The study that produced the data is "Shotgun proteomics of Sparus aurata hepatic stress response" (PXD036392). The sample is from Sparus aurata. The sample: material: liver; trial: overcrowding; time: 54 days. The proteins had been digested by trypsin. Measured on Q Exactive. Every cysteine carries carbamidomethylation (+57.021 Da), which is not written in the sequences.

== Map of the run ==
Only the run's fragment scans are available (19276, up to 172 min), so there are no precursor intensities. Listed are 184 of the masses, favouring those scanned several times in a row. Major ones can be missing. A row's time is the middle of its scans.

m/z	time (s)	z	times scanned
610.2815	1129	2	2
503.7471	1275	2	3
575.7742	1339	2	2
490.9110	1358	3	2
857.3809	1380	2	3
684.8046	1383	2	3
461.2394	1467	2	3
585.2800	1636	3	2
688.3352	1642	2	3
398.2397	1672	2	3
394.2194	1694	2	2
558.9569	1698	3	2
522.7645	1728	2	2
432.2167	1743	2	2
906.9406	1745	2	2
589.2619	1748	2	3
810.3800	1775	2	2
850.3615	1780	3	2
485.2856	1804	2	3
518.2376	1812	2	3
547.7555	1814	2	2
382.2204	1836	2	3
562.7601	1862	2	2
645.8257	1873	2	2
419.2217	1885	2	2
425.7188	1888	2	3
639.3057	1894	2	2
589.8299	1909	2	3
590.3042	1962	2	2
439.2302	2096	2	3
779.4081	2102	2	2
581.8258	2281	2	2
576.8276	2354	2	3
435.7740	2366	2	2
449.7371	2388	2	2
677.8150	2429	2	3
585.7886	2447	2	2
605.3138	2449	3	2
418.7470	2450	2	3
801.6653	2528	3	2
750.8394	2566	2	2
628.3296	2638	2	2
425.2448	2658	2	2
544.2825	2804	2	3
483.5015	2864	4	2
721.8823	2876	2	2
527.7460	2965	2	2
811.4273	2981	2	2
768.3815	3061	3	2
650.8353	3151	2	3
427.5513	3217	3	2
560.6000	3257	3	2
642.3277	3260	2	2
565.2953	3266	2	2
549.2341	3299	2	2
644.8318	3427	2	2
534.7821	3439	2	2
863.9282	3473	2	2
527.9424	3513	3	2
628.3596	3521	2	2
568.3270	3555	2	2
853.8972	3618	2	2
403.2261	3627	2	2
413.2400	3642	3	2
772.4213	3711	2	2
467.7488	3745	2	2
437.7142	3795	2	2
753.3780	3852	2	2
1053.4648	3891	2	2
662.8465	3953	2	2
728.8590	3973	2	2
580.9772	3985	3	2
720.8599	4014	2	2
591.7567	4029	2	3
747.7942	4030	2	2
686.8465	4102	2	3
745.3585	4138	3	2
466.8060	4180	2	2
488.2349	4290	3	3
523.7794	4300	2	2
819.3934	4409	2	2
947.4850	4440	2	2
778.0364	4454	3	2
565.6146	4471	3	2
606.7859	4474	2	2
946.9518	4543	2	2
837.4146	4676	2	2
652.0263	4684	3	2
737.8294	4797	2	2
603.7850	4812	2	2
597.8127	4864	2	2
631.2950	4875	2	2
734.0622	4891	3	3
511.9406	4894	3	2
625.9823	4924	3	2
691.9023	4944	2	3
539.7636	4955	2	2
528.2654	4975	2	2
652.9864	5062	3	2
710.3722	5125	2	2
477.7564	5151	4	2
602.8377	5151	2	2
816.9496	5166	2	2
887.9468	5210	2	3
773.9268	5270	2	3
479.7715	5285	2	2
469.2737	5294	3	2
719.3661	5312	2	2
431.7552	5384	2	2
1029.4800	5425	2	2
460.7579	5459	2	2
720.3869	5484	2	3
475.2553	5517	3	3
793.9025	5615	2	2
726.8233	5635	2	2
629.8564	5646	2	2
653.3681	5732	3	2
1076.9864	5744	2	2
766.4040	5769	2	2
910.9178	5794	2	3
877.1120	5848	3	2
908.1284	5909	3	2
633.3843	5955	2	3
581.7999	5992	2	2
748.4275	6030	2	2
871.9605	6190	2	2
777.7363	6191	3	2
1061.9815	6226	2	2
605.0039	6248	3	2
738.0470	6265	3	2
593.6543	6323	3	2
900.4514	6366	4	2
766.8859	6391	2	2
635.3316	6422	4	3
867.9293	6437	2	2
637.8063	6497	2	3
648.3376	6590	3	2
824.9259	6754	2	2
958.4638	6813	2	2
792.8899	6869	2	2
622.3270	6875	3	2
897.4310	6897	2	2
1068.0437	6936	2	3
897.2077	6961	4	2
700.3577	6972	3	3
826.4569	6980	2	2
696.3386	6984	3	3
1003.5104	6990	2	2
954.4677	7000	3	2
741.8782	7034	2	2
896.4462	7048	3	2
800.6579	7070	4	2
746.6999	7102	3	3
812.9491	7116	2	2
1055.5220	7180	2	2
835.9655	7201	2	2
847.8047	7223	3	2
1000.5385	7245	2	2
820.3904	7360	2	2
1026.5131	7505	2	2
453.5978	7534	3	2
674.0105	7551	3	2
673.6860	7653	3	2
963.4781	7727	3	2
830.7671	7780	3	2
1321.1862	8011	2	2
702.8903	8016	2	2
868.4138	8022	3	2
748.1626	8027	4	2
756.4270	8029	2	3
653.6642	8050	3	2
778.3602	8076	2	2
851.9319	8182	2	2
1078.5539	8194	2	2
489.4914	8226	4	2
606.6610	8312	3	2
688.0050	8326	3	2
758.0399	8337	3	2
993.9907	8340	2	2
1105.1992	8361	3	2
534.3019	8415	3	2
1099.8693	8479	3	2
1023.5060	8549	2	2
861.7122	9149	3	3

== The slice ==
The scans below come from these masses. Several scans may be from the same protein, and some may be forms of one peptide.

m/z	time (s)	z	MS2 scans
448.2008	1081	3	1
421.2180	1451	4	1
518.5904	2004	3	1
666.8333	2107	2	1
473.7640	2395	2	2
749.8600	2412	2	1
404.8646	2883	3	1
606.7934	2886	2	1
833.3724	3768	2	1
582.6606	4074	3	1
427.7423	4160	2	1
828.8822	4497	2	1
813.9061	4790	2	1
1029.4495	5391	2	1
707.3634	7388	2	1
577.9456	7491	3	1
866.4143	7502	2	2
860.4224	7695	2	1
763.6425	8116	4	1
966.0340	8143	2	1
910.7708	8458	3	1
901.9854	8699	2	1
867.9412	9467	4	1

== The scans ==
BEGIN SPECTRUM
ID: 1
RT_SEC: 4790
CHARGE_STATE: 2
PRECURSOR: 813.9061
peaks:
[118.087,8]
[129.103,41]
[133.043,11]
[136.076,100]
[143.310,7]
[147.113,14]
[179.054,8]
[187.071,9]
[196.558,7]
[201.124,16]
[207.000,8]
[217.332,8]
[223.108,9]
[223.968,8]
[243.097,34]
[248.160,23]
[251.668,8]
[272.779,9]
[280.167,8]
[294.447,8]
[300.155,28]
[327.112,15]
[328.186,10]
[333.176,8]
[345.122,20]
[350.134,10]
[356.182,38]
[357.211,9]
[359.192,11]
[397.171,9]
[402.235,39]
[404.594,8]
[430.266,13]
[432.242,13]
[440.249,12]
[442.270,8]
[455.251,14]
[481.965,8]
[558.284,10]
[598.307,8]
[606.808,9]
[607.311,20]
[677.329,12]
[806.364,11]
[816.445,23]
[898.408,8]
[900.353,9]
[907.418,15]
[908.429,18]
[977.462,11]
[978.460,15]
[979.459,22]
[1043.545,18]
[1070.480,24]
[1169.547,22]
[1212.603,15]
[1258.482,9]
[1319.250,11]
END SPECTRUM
Labelled peaks:
mz,ion
129.103,y1-H2O+
136.076,imm(Y)
147.113,y1+
333.176,y3+
357.211,SLGV internal
359.192,b4+
432.242,y4+
440.249,b5-H2O+
677.329,y7+
806.364,y8+
907.418,y9+
908.429,y9+ isotope
1070.480,y10+
1169.547,y11+
Best hit: TSLGVVYTEGGMVEGK (prob. 0.99)
Protein: Carboxylic ester hydrolase (CEL, A0A671YWI1)

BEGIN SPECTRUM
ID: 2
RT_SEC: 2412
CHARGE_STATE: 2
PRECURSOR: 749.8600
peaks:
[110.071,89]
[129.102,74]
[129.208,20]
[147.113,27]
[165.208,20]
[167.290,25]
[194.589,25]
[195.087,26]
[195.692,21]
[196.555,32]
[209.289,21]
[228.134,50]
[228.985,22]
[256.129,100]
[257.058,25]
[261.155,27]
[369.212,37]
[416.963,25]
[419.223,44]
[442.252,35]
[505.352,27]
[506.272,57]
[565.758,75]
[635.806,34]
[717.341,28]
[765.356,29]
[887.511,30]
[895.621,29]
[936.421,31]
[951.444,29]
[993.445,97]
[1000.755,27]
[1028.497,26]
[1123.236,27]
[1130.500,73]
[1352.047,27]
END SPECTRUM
Labelled peaks:
mz,ion
110.071,imm(H)
129.102,y1-H2O+
147.113,y1+
195.087,HG internal
228.134,a2+
256.129,b2+
261.155,y2+
369.212,b3+
419.223,y4+
506.272,b4+
565.758,y11++
717.341,y7-NH3+
765.356,b7+
936.421,y9+
951.444,b9+
993.445,y10+
1130.500,y11+
Best hit: (fo)-NIIHGSDSVESANK (prob. 0.85)
Protein: Nucleoside diphosphate kinase (LOC115571334, A0A671VSM6)

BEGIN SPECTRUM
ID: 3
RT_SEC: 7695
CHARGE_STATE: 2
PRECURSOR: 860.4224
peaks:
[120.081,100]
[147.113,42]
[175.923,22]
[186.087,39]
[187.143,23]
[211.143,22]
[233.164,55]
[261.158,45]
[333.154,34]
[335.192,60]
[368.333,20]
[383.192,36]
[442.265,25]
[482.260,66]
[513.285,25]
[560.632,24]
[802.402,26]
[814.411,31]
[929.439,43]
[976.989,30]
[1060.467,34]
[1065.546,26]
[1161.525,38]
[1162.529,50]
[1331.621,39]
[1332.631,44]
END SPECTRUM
Labelled peaks:
mz,ion
120.081,imm(F)
147.113,y1+
186.087,QG internal
233.164,a2+
261.158,b2+
333.154,FQG internal
335.192,y3+
482.260,y4+
814.411,y7+
929.439,y8+
1060.467,y9+
1161.525,y10+
1162.529,y10+ isotope
1331.621,y12+
1332.631,y12+ isotope
Best hit: IFQGLTMDQGFFTSK (prob. 0.99)
Protein: Dihydropyrimidine dehydrogenase [NADP(+)] (DPYD, A0A671UTQ1)

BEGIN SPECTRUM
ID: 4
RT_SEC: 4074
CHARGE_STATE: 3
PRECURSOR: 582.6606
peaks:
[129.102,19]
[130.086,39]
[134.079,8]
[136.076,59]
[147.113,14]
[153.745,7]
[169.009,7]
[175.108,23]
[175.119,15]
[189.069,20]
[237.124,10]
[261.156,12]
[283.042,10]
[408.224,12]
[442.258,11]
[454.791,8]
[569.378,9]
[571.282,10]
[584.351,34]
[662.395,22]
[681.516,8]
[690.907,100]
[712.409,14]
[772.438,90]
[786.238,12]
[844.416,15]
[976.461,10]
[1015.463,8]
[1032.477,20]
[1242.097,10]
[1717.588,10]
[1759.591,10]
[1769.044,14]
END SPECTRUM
Labelled peaks:
mz,ion
136.076,imm(Y)
175.108,a2+
175.119,y1+
569.378,y5+
584.351,y11++
662.395,y13++
690.907,y14++
772.438,y15++
Best hit: TTYGGVSGNAIRPIALR (prob. 0.90)
Protein: Dihydropyrimidine dehydrogenase [NADP(+)] (DPYD, A0A671UTQ1)

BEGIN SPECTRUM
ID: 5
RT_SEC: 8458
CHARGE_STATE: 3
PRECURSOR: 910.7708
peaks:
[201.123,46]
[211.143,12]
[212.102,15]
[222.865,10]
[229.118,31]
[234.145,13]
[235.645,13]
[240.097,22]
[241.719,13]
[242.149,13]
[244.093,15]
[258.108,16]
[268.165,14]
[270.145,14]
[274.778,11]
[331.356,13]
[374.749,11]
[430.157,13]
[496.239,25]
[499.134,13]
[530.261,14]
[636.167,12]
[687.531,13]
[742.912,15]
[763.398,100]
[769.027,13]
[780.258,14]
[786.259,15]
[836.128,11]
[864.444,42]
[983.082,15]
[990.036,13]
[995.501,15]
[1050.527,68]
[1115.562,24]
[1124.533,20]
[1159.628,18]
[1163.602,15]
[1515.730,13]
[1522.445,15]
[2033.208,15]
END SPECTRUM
Labelled peaks:
mz,ion
201.123,a2+
229.118,b2+
234.145,y2+
240.097,EQ-H2O internal
258.108,EQ internal
268.165,PAV internal
270.145,TPA internal
496.239,y4+
530.261,PAVDF internal
763.398,y7+
864.444,y8+
1050.527,y9+
1163.602,y10+
Best hit: DLEQTSSSLYSQNNIWTPAVDFSK (prob. 0.90)
Protein: Amine oxidase (AOC3, A0A671UNM2)

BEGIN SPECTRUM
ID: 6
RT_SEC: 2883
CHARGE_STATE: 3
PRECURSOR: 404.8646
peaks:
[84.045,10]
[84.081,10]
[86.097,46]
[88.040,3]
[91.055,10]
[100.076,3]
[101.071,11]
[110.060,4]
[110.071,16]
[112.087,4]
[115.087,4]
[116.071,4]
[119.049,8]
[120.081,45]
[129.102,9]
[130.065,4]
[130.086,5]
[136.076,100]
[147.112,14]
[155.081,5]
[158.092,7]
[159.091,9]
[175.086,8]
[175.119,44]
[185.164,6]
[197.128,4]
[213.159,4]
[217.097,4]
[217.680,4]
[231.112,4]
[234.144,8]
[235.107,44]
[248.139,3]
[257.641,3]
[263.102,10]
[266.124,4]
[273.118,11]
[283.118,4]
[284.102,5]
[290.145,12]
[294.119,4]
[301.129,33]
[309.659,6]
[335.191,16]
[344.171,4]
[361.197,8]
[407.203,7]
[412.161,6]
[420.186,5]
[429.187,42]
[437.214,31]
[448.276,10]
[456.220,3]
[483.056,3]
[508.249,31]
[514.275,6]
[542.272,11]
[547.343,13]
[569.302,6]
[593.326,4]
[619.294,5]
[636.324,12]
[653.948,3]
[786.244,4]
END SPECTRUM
Labelled peaks:
mz,ion
84.045,imm(Q-NH3)
86.097,imm(L/I)
88.040,imm(D)
101.071,imm(Q)
110.071,imm(H)
112.087,imm(R-NH3)
120.081,imm(F)
136.076,imm(Y)
158.092,y1-NH3+
175.119,y1+
235.107,YA internal
263.102,FD internal
266.124,HQ internal
273.118,y2-NH3+
283.118,b2-H2O+
290.145,y2+
301.129,b2+
412.161,b3-NH3+
420.186,y3-NH3+
429.187,b3+
437.214,y3+
508.249,y4+
514.275,a4+
542.272,b4+
Best hit: YHQLYAFDR (prob. 0.99)
Protein: 1,4-alpha-glucan branching enzyme (GBE1, A0A671V463)

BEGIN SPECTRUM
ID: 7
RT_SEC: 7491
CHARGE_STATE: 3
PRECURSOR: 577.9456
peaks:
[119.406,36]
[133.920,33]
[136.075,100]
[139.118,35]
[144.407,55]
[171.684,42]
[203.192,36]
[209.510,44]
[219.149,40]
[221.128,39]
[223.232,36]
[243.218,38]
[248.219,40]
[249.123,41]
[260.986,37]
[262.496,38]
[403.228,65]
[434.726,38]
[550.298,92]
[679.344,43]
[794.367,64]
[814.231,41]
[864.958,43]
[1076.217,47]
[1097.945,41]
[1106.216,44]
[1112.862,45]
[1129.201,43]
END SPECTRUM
Labelled peaks:
mz,ion
136.075,imm(Y)
221.128,a2+
249.123,b2+
403.228,y3+
550.298,y4+
679.344,y5+
794.367,y6+
Best hit: TFVQADIYDEFVER (prob. 0.90)
Protein: aldehyde dehydrogenase (NAD(+)) (ALDH2, A0A671XID6)

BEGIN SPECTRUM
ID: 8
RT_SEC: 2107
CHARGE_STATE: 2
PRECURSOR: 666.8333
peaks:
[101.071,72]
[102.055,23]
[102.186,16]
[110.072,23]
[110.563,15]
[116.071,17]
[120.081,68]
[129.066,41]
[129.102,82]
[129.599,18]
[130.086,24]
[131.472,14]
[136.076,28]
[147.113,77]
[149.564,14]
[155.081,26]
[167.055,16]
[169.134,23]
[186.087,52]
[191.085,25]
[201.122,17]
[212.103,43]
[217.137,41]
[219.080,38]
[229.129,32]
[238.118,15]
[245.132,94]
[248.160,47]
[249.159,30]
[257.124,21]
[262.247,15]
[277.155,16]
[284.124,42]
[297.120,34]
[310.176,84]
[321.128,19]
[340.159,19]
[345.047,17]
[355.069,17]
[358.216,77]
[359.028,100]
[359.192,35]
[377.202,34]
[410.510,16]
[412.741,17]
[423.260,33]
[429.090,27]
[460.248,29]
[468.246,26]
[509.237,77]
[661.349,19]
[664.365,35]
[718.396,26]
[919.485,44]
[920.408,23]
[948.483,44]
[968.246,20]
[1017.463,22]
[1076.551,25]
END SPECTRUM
Labelled peaks:
mz,ion
101.071,a2+
102.055,imm(E)
129.066,b2+
129.102,y1-H2O+
130.086,y1-NH3+
147.113,y1+
186.087,b3+
229.129,a4+
248.160,y2+
257.124,b4+
359.192,y3-H2O+
377.202,y3+
718.396,y6+
948.483,y8+
1076.551,y9+
Best hit: GAGAQTEELVETK (prob. 0.99)
Protein: CAP-Gly domain containing linker protein 1 (CLIP1, A0A671VVG4)

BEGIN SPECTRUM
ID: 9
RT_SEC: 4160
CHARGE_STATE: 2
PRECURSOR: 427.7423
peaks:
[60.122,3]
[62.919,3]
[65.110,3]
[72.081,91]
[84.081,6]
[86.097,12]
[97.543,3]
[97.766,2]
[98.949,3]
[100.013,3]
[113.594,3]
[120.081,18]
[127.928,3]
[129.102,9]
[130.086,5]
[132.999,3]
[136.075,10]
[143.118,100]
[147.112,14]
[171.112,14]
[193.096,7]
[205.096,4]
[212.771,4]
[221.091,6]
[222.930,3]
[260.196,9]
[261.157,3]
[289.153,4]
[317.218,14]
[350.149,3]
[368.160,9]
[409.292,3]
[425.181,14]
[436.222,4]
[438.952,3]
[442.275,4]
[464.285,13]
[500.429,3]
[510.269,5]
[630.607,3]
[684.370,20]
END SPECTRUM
Labelled peaks:
mz,ion
72.081,imm(V)
84.081,imm(K-NH3)
86.097,imm(L/I)
120.081,imm(F)
129.102,y1-H2O+
130.086,y1-NH3+
136.075,imm(Y)
143.118,a2+
147.112,y1+
171.112,b2+
193.096,GY-CO internal
205.096,FG internal
221.091,GY internal
260.196,y2+
317.218,y3+
368.160,GYF internal
425.181,GYFG internal
464.285,y4+
684.370,y6+
Best hit: AVGYFGLK (prob. 0.99)
Protein: Endoplasmic reticulum resident protein 27 (erp27, A0A671YHN1)

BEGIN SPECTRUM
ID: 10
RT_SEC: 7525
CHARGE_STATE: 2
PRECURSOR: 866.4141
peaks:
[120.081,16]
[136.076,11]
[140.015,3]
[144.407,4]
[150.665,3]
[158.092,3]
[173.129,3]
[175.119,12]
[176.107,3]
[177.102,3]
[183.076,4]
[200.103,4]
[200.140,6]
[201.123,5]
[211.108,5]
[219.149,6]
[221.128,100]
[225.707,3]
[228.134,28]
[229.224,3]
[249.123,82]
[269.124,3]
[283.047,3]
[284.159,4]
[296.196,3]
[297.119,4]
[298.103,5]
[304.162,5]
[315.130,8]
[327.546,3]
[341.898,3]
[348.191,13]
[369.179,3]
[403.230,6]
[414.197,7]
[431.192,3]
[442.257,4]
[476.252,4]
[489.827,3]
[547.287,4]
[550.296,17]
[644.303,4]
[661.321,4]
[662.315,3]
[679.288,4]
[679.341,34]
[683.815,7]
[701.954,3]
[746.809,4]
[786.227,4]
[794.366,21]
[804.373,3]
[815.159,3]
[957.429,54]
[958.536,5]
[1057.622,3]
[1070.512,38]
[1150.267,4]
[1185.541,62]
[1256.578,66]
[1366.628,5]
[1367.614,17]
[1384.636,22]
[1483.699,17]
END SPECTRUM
Same neutral mass as scan 7, in a different charge state. Recurring here: that scan's b2+, y3+, y4+, y5+ and y6+.
Labelled peaks:
mz,ion
120.081,imm(F)
136.076,imm(Y)
158.092,y1-NH3+
175.119,y1+
200.103,QA internal
200.140,VQ-CO internal
221.128,a2+
228.134,VQ internal
249.123,b2+
304.162,y2+
315.130,QAD internal
348.191,b3+
403.230,y3+
414.197,VQAD internal
476.252,b4+
547.287,b5+
550.296,y4+
644.303,b6-H2O+
662.315,b6+
679.341,y5+
683.815,y11-H2O++
794.366,y6+
957.429,y7+
1070.512,y8+
1185.541,y9+
1256.578,y10+
1366.628,y11-H2O+
1367.614,y11-NH3+
1384.636,y11+
1483.699,y12+
Best hit: TFVQADIYDEFVER (prob. 0.99)
Protein: aldehyde dehydrogenase (NAD(+)) (ALDH2, A0A671XID6)

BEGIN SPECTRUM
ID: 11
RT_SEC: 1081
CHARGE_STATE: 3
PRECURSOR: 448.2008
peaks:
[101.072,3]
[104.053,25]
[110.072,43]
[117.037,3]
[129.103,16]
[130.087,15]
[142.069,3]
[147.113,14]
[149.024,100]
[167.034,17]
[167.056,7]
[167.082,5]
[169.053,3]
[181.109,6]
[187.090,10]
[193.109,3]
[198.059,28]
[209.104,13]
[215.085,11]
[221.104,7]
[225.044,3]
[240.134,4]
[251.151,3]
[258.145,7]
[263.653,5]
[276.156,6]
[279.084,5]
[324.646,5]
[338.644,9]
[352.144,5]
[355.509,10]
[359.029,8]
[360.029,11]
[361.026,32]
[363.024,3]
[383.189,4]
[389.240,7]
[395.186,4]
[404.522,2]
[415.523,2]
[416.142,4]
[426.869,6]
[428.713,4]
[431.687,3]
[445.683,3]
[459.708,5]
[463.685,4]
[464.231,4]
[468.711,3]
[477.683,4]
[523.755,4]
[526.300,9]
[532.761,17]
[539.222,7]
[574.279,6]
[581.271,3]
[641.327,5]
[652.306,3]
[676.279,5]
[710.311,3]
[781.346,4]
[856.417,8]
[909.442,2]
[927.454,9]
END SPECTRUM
Labelled peaks:
mz,ion
101.072,imm(Q)
104.053,imm(M)
110.072,imm(H)
129.103,y1-H2O+
130.087,y1-NH3+
147.113,y1+
215.085,b2-CH4SO+
258.145,y2-H2O+
263.653,y4++
276.156,y2+
279.084,b2+
352.144,b3-CH4SO+
355.509,y9+++
389.240,y3+
404.522,y10+++
416.142,b3+
426.869,p-CH4SO+++
428.713,y7++
464.231,y8++
477.683,b8++
523.755,y9-H2O++
526.300,y4+
532.761,y9++
641.327,y5+
856.417,y7+
909.442,y8-H2O+
927.454,y8+
Best hit: MM(ox)HASQDHLEK (prob. 0.60); M(ox)MHASQDHLEK (prob. 0.40)
These differ only in where the modification sits.
Protein: Nucleoside diphosphate kinase (LOC115571334, A0A671VSM6)

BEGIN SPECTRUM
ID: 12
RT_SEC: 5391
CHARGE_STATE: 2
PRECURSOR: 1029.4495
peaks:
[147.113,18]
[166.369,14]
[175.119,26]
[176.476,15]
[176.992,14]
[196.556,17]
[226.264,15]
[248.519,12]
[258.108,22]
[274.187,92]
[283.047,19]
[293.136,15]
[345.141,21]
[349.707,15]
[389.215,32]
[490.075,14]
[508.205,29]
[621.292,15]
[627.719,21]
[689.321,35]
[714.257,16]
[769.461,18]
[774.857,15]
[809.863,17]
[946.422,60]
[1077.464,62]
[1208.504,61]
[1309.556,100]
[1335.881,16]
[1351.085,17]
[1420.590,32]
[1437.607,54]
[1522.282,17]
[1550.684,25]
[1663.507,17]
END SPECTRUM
Labelled peaks:
mz,ion
175.119,y1+
258.108,QE internal
274.187,y2+
345.141,SQE internal
389.215,y3+
508.205,b4+
621.292,b5+
689.321,y6+
946.422,y8+
1077.464,y9+
1208.504,y10+
1309.556,y11+
1420.590,y12-NH3+
1437.607,y12+
1550.684,y13+
Best hit: YSQELQTMMEQNADDVR (prob. 0.99)
Protein: Apolipoprotein Ea (A0A671Z2J6)

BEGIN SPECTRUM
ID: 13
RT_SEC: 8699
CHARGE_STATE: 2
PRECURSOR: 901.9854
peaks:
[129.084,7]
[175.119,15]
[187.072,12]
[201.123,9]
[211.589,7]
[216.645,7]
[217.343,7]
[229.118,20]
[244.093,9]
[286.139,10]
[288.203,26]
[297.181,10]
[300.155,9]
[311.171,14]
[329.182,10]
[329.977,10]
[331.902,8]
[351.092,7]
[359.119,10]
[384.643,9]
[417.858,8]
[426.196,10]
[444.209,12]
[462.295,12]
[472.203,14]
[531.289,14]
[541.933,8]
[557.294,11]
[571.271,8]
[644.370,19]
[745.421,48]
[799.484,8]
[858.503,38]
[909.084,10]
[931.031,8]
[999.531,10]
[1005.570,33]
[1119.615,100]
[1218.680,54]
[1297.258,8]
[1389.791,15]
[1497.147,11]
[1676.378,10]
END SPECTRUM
Labelled peaks:
mz,ion
175.119,y1+
187.072,DA internal
201.123,a2+
229.118,b2+
244.093,NE internal
286.139,DGL internal
288.203,y2+
300.155,b3+
311.171,TIN-H2O internal
329.182,TIN internal
359.119,DADG internal
444.209,a5+
472.203,b5+
531.289,y4+
644.370,y5+
745.421,y6+
858.503,y7+
1005.570,y8+
1119.615,y9+
1218.680,y10+
Best hit: LDADGLVNFITINEIR (prob. 0.99)
Protein: Endoplasmic reticulum resident protein 27 (erp27, A0A671YHN1)

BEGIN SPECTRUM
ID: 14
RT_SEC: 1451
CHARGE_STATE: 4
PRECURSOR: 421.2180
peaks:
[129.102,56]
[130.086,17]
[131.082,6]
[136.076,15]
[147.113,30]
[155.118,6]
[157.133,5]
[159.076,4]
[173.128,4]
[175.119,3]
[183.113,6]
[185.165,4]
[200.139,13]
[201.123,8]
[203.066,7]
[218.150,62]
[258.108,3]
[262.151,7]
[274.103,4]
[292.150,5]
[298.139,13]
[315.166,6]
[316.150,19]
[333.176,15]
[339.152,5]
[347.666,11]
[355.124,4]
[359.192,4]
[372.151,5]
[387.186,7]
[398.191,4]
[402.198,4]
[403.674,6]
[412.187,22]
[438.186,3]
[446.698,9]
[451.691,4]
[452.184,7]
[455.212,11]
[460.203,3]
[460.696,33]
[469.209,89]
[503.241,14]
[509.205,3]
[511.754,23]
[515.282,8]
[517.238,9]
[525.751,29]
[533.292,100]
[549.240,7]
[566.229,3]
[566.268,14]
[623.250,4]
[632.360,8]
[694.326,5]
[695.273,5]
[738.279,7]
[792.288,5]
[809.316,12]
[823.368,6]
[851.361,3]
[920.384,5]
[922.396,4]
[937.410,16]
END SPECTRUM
Labelled peaks:
mz,ion
129.102,y1-H2O+
130.086,y1-NH3+
147.113,y1+
183.113,b2-NH3+
200.139,b2+
201.123,y2-NH3+
203.066,SD internal
218.150,y2+
258.108,QE internal
274.103,SDA internal
298.139,b3-NH3+
315.166,b3+
316.150,y3-NH3+
333.176,y3+
339.152,b6-NH3++
347.666,b6++
372.151,QEN internal
387.186,LSDA internal
402.198,y4-H2O+
403.674,b7-NH3++
412.187,b7++
460.203,b8-H2O++
460.696,b8-NH3++
469.209,b8++
515.282,y5-H2O+
517.238,b9-NH3++
525.751,b9++
533.292,y5+
549.240,b5-NH3+
566.268,b5+
632.360,y6+
694.326,b6+
823.368,b7+
920.384,b8-NH3+
937.410,b8+
Best hit: KADNHQENLVLSDAK (prob. 0.99)
Protein: Endoplasmic reticulum resident protein 27 (erp27, A0A671YHN1)

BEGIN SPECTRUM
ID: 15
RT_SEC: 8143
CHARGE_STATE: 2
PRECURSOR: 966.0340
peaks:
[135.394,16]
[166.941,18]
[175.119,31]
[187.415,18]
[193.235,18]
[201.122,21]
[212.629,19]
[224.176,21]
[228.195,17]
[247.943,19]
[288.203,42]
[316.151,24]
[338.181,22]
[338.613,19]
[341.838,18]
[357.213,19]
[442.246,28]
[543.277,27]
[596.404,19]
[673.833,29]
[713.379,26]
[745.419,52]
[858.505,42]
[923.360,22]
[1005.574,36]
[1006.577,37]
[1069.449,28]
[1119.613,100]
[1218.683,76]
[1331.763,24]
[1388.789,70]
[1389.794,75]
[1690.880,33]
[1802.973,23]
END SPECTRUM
Relative to scan 13, the neutral mass is about 128.10 Da heavier. The peaks in common include that scan's y1+, y2+, y6+, y7+, y8+, y9+ and y10+. Moved by the same mass: scan 13's b2+ to 357.213 (b3+ here).
Labelled peaks:
mz,ion
175.119,y1+
224.176,b2-H2O+
288.203,y2+
357.213,b3+
543.277,b5+
713.379,b7+
745.419,y6+
858.505,y7+
1005.574,y8+
1006.577,y8+ isotope
1119.613,y9+
1218.683,y10+
1331.763,y11+
1388.789,y12+
1389.794,y12+ isotope
1802.973,y16+
Best hit: KLDADGLVNFITINEIR (prob. 0.99)
Protein: Endoplasmic reticulum resident protein 27 (erp27, A0A671YHN1)

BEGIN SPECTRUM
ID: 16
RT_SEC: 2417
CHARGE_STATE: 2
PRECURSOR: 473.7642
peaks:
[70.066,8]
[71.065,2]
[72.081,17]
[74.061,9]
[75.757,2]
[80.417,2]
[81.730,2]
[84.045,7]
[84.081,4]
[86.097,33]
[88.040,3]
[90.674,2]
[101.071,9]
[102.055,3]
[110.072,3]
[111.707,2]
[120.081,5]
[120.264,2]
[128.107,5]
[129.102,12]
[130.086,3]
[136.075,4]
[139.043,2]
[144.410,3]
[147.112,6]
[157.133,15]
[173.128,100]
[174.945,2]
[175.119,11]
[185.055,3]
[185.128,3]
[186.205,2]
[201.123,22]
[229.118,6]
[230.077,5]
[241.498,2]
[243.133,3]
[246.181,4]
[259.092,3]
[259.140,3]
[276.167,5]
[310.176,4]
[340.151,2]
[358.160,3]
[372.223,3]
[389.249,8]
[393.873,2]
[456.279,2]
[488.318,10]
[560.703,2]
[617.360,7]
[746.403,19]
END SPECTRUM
Labelled peaks:
mz,ion
72.081,imm(V)
74.061,a1+
84.045,imm(E-H2O)
86.097,imm(L/I)
102.055,imm(E)
173.128,a2+
175.119,y1+
201.123,b2+
229.118,VE internal
259.092,EE internal
259.140,y2-NH3+
276.167,y2+
340.151,VEE-H2O internal
358.160,VEE internal
372.223,y3-NH3+
389.249,y3+
488.318,y4+
617.360,y5+
746.403,y6+
Best hit: TVEEVLTR (prob. 0.99)
Protein: aldehyde dehydrogenase (NAD(+)) (ALDH2, A0A671XID6)

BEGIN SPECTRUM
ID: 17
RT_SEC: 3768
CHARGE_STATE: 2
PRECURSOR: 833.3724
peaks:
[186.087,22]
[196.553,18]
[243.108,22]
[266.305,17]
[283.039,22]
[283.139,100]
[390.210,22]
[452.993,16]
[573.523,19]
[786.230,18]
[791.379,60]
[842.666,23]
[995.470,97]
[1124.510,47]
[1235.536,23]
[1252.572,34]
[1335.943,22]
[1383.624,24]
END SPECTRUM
Labelled peaks:
mz,ion
186.087,GQ internal
283.139,b3+
390.210,y3+
791.379,y7+
995.470,y9+
1124.510,y10+
1235.536,y11-NH3+
1252.572,y11+
1383.624,y12+
Best hit: PGQMQEGFGCAITNR (prob. 0.90)
Protein: SERPINE1 mRNA binding protein 1a (SERBP1, A0A671W122)

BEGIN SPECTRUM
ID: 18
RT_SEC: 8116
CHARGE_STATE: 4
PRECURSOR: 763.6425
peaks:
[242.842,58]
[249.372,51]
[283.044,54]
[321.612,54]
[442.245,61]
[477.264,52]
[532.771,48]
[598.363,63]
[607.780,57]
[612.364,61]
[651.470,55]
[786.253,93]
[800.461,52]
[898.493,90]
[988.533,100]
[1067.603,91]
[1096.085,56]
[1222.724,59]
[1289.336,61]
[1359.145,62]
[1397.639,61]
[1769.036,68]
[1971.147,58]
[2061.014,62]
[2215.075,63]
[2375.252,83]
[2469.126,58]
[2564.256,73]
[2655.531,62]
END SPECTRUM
Labelled peaks:
mz,ion
442.245,b8++
598.363,y5+
800.461,y7+
Best hit: IYEAHVGIASPESTIASYTNFTTNVLPR (prob. 0.60)
Protein: 1,4-alpha-glucan branching enzyme (GBE1, A0A671V463), if the peptide is right

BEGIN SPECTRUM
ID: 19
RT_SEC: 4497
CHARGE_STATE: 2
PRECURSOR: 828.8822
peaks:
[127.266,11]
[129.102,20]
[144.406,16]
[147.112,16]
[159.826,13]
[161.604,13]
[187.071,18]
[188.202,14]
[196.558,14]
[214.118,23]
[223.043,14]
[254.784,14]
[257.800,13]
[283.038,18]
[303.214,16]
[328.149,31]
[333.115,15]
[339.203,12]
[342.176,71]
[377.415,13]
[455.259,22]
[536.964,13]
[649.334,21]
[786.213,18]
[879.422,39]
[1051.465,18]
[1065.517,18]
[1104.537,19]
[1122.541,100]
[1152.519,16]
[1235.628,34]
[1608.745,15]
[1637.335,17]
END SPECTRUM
Labelled peaks: no assignments
Best hit: unidentified

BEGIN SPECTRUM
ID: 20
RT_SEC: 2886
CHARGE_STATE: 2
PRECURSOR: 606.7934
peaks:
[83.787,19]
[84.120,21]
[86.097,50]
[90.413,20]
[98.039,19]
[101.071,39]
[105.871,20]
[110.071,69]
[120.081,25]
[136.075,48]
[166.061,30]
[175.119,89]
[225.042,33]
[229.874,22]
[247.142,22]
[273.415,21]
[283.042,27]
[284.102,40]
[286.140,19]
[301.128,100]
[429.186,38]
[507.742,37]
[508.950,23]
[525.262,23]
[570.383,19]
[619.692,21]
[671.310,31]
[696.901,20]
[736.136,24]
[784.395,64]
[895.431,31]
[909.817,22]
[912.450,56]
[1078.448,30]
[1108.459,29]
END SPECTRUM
The same neutral mass as scan 6, at another charge and at about the same time. Recurring here: scan 6's b2+, b3+ and y1+.
Labelled peaks:
mz,ion
86.097,imm(L/I)
101.071,imm(Q)
110.071,imm(H)
120.081,imm(F)
136.075,imm(Y)
175.119,y1+
301.128,b2+
429.186,b3+
525.262,y8++
671.310,y5+
784.395,y6+
895.431,y7-NH3+
912.450,y7+
Best hit: YHQLYAFDR (prob. 0.99)
Protein: 1,4-alpha-glucan branching enzyme (GBE1, A0A671V463)

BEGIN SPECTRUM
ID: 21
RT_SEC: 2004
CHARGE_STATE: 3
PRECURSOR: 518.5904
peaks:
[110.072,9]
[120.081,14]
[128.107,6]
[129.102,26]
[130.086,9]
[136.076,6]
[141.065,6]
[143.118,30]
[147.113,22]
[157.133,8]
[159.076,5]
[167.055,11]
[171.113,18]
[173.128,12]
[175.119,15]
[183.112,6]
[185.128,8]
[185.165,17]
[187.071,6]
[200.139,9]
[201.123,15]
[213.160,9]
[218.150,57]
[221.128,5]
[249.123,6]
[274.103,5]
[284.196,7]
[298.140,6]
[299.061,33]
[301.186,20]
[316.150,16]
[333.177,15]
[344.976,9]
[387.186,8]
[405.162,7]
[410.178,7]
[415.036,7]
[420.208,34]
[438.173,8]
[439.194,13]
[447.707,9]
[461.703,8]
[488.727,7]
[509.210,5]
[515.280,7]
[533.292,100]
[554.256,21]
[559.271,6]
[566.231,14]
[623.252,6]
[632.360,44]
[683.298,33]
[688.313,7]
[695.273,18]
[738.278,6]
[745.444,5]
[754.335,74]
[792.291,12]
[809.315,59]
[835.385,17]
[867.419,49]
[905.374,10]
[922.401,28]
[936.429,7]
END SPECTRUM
Compared with scan 14, the neutral mass is about 128.09 Da lighter. Shared peaks include that scan's y1+, y2+, y3+, y5+ and y6+. Shifted by that mass: that scan's b3+ to 187.071 (b2+ here), b5+ to 438.173 (b4+ here), b6+ to 566.231 (b5+ here), b7+ to 695.273 (b6+ here), b8+ to 809.315 (b7+ here).
Labelled peaks:
mz,ion
110.072,imm(H)
129.102,y1-H2O+
130.086,y1-NH3+
147.113,y1+
159.076,a2+
185.165,LV-CO internal
187.071,b2+
200.139,y2-H2O+
201.123,y2-NH3+
213.160,LV internal
218.150,y2+
274.103,SDA internal
316.150,y3-NH3+
333.177,y3+
387.186,LSDA internal
405.162,b7++
410.178,a4+
420.208,y4+
438.173,b4+
461.703,b8++
509.210,NHQE internal
515.280,y5-H2O+
533.292,y5+
559.271,b10-NH3++
566.231,b5+
632.360,y6+
695.273,b6+
745.444,y7+
792.291,b7-NH3+
809.315,b7+
905.374,b8-NH3+
922.401,b8+
Best hit: ADNHQENLVLSDAK (prob. 0.99)
Protein: Endoplasmic reticulum resident protein 27 (erp27, A0A671YHN1)

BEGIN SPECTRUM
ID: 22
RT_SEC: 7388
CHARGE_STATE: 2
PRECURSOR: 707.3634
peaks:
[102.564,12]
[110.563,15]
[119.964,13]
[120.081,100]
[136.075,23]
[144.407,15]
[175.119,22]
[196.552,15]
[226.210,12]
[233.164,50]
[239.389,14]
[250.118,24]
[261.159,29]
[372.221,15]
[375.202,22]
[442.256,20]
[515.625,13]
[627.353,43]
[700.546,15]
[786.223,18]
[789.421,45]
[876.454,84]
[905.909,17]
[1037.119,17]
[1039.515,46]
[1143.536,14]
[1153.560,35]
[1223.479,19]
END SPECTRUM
Labelled peaks:
mz,ion
120.081,imm(F)
136.075,imm(Y)
175.119,y1+
233.164,a2+
261.159,b2+
375.202,b3+
789.421,y6+
876.454,y7+
1039.515,y8+
1153.560,y9+
Best hit: LFNYSSWEVLR (prob. 0.99)
Protein: 1,4-alpha-glucan branching enzyme (GBE1, A0A671V463)

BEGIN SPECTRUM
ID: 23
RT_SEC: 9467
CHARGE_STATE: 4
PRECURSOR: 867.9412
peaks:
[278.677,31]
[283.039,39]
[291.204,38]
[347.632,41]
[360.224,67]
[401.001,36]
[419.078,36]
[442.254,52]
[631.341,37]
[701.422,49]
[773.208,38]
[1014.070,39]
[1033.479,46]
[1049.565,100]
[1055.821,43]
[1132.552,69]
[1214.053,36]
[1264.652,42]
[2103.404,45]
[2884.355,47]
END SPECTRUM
Labelled peaks:
mz,ion
360.224,y4+
631.341,b6+
701.422,y7+
1033.479,b10+
1049.565,y10+
1132.552,b11+
1264.652,y12+
Best hit: AVEAFIDSAEVVVIGFLEGEESQGYQELVAAAK (prob. 0.60)
Protein: Endoplasmic reticulum resident protein 27 (erp27, A0A671YHN1), if the peptide is right

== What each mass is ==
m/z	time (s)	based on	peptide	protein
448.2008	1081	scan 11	MM(ox)HASQDHLEK (site uncertain)	Nucleoside diphosphate kinase (A0A671VSM6)
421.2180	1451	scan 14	KADNHQENLVLSDAK	erp27
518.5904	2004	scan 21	ADNHQENLVLSDAK	erp27
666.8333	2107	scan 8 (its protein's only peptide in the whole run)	GAGAQTEELVETK	CLIP1 (rests on one peptide)
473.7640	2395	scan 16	TVEEVLTR	ALDH2
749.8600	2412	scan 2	(fo)-NIIHGSDSVESANK	Nucleoside diphosphate kinase (A0A671VSM6)
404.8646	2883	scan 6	YHQLYAFDR	GBE1
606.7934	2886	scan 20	YHQLYAFDR	GBE1
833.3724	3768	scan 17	PGQMQEGFGCAITNR	SERBP1
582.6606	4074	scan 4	TTYGGVSGNAIRPIALR	DPYD
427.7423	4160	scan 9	AVGYFGLK	erp27
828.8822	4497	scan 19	unknown	-
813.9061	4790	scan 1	TSLGVVYTEGGMVEGK	CEL
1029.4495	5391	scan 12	YSQELQTMMEQNADDVR	Apolipoprotein Ea (A0A671Z2J6)
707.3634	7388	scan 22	LFNYSSWEVLR	GBE1
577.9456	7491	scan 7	TFVQADIYDEFVER	ALDH2
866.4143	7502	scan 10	TFVQADIYDEFVER	ALDH2
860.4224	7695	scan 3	IFQGLTMDQGFFTSK	DPYD
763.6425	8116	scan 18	IYEAHVGIASPESTIASYTNFTTNVLPR (uncertain)	GBE1, if the peptide is right
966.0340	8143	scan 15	KLDADGLVNFITINEIR	erp27
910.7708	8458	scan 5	DLEQTSSSLYSQNNIWTPAVDFSK	AOC3
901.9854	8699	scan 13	LDADGLVNFITINEIR	erp27
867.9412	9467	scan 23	AVEAFIDSAEVVVIGFLEGEESQGYQELVAAAK (uncertain)	erp27, if the peptide is right

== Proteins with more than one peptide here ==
- Scans 2 and 11: 2 peptides of Nucleoside diphosphate kinase (LOC115571334, A0A671VSM6). These scans cover residues 63-73 and 138-151 of its 174 residues.
- Scans 3 and 4: 2 peptides of Dihydropyrimidine dehydrogenase [NADP(+)] (DPYD, A0A671UTQ1). These scans cover residues 290-304 and 757-773 of its 1020 residues.
- Scans 6, 20 and 22: 2 peptides of 1,4-alpha-glucan branching enzyme (GBE1, A0A671V463). These scans cover residues 311-321 and 562-570 of its 689 residues. Scan 18 may belong here too.
- Scans 7, 10 and 16: 2 peptides of aldehyde dehydrogenase (NAD(+)) (ALDH2, A0A671XID6). These scans cover residues 329-342 and 433-440 of its 521 residues.
- Scans 9, 13, 14, 15 and 21: 5 peptides of Endoplasmic reticulum resident protein 27 (erp27, A0A671YHN1). These scans cover residues 94-125 and 191-198 of its 254 residues. Scan 23 may belong here too.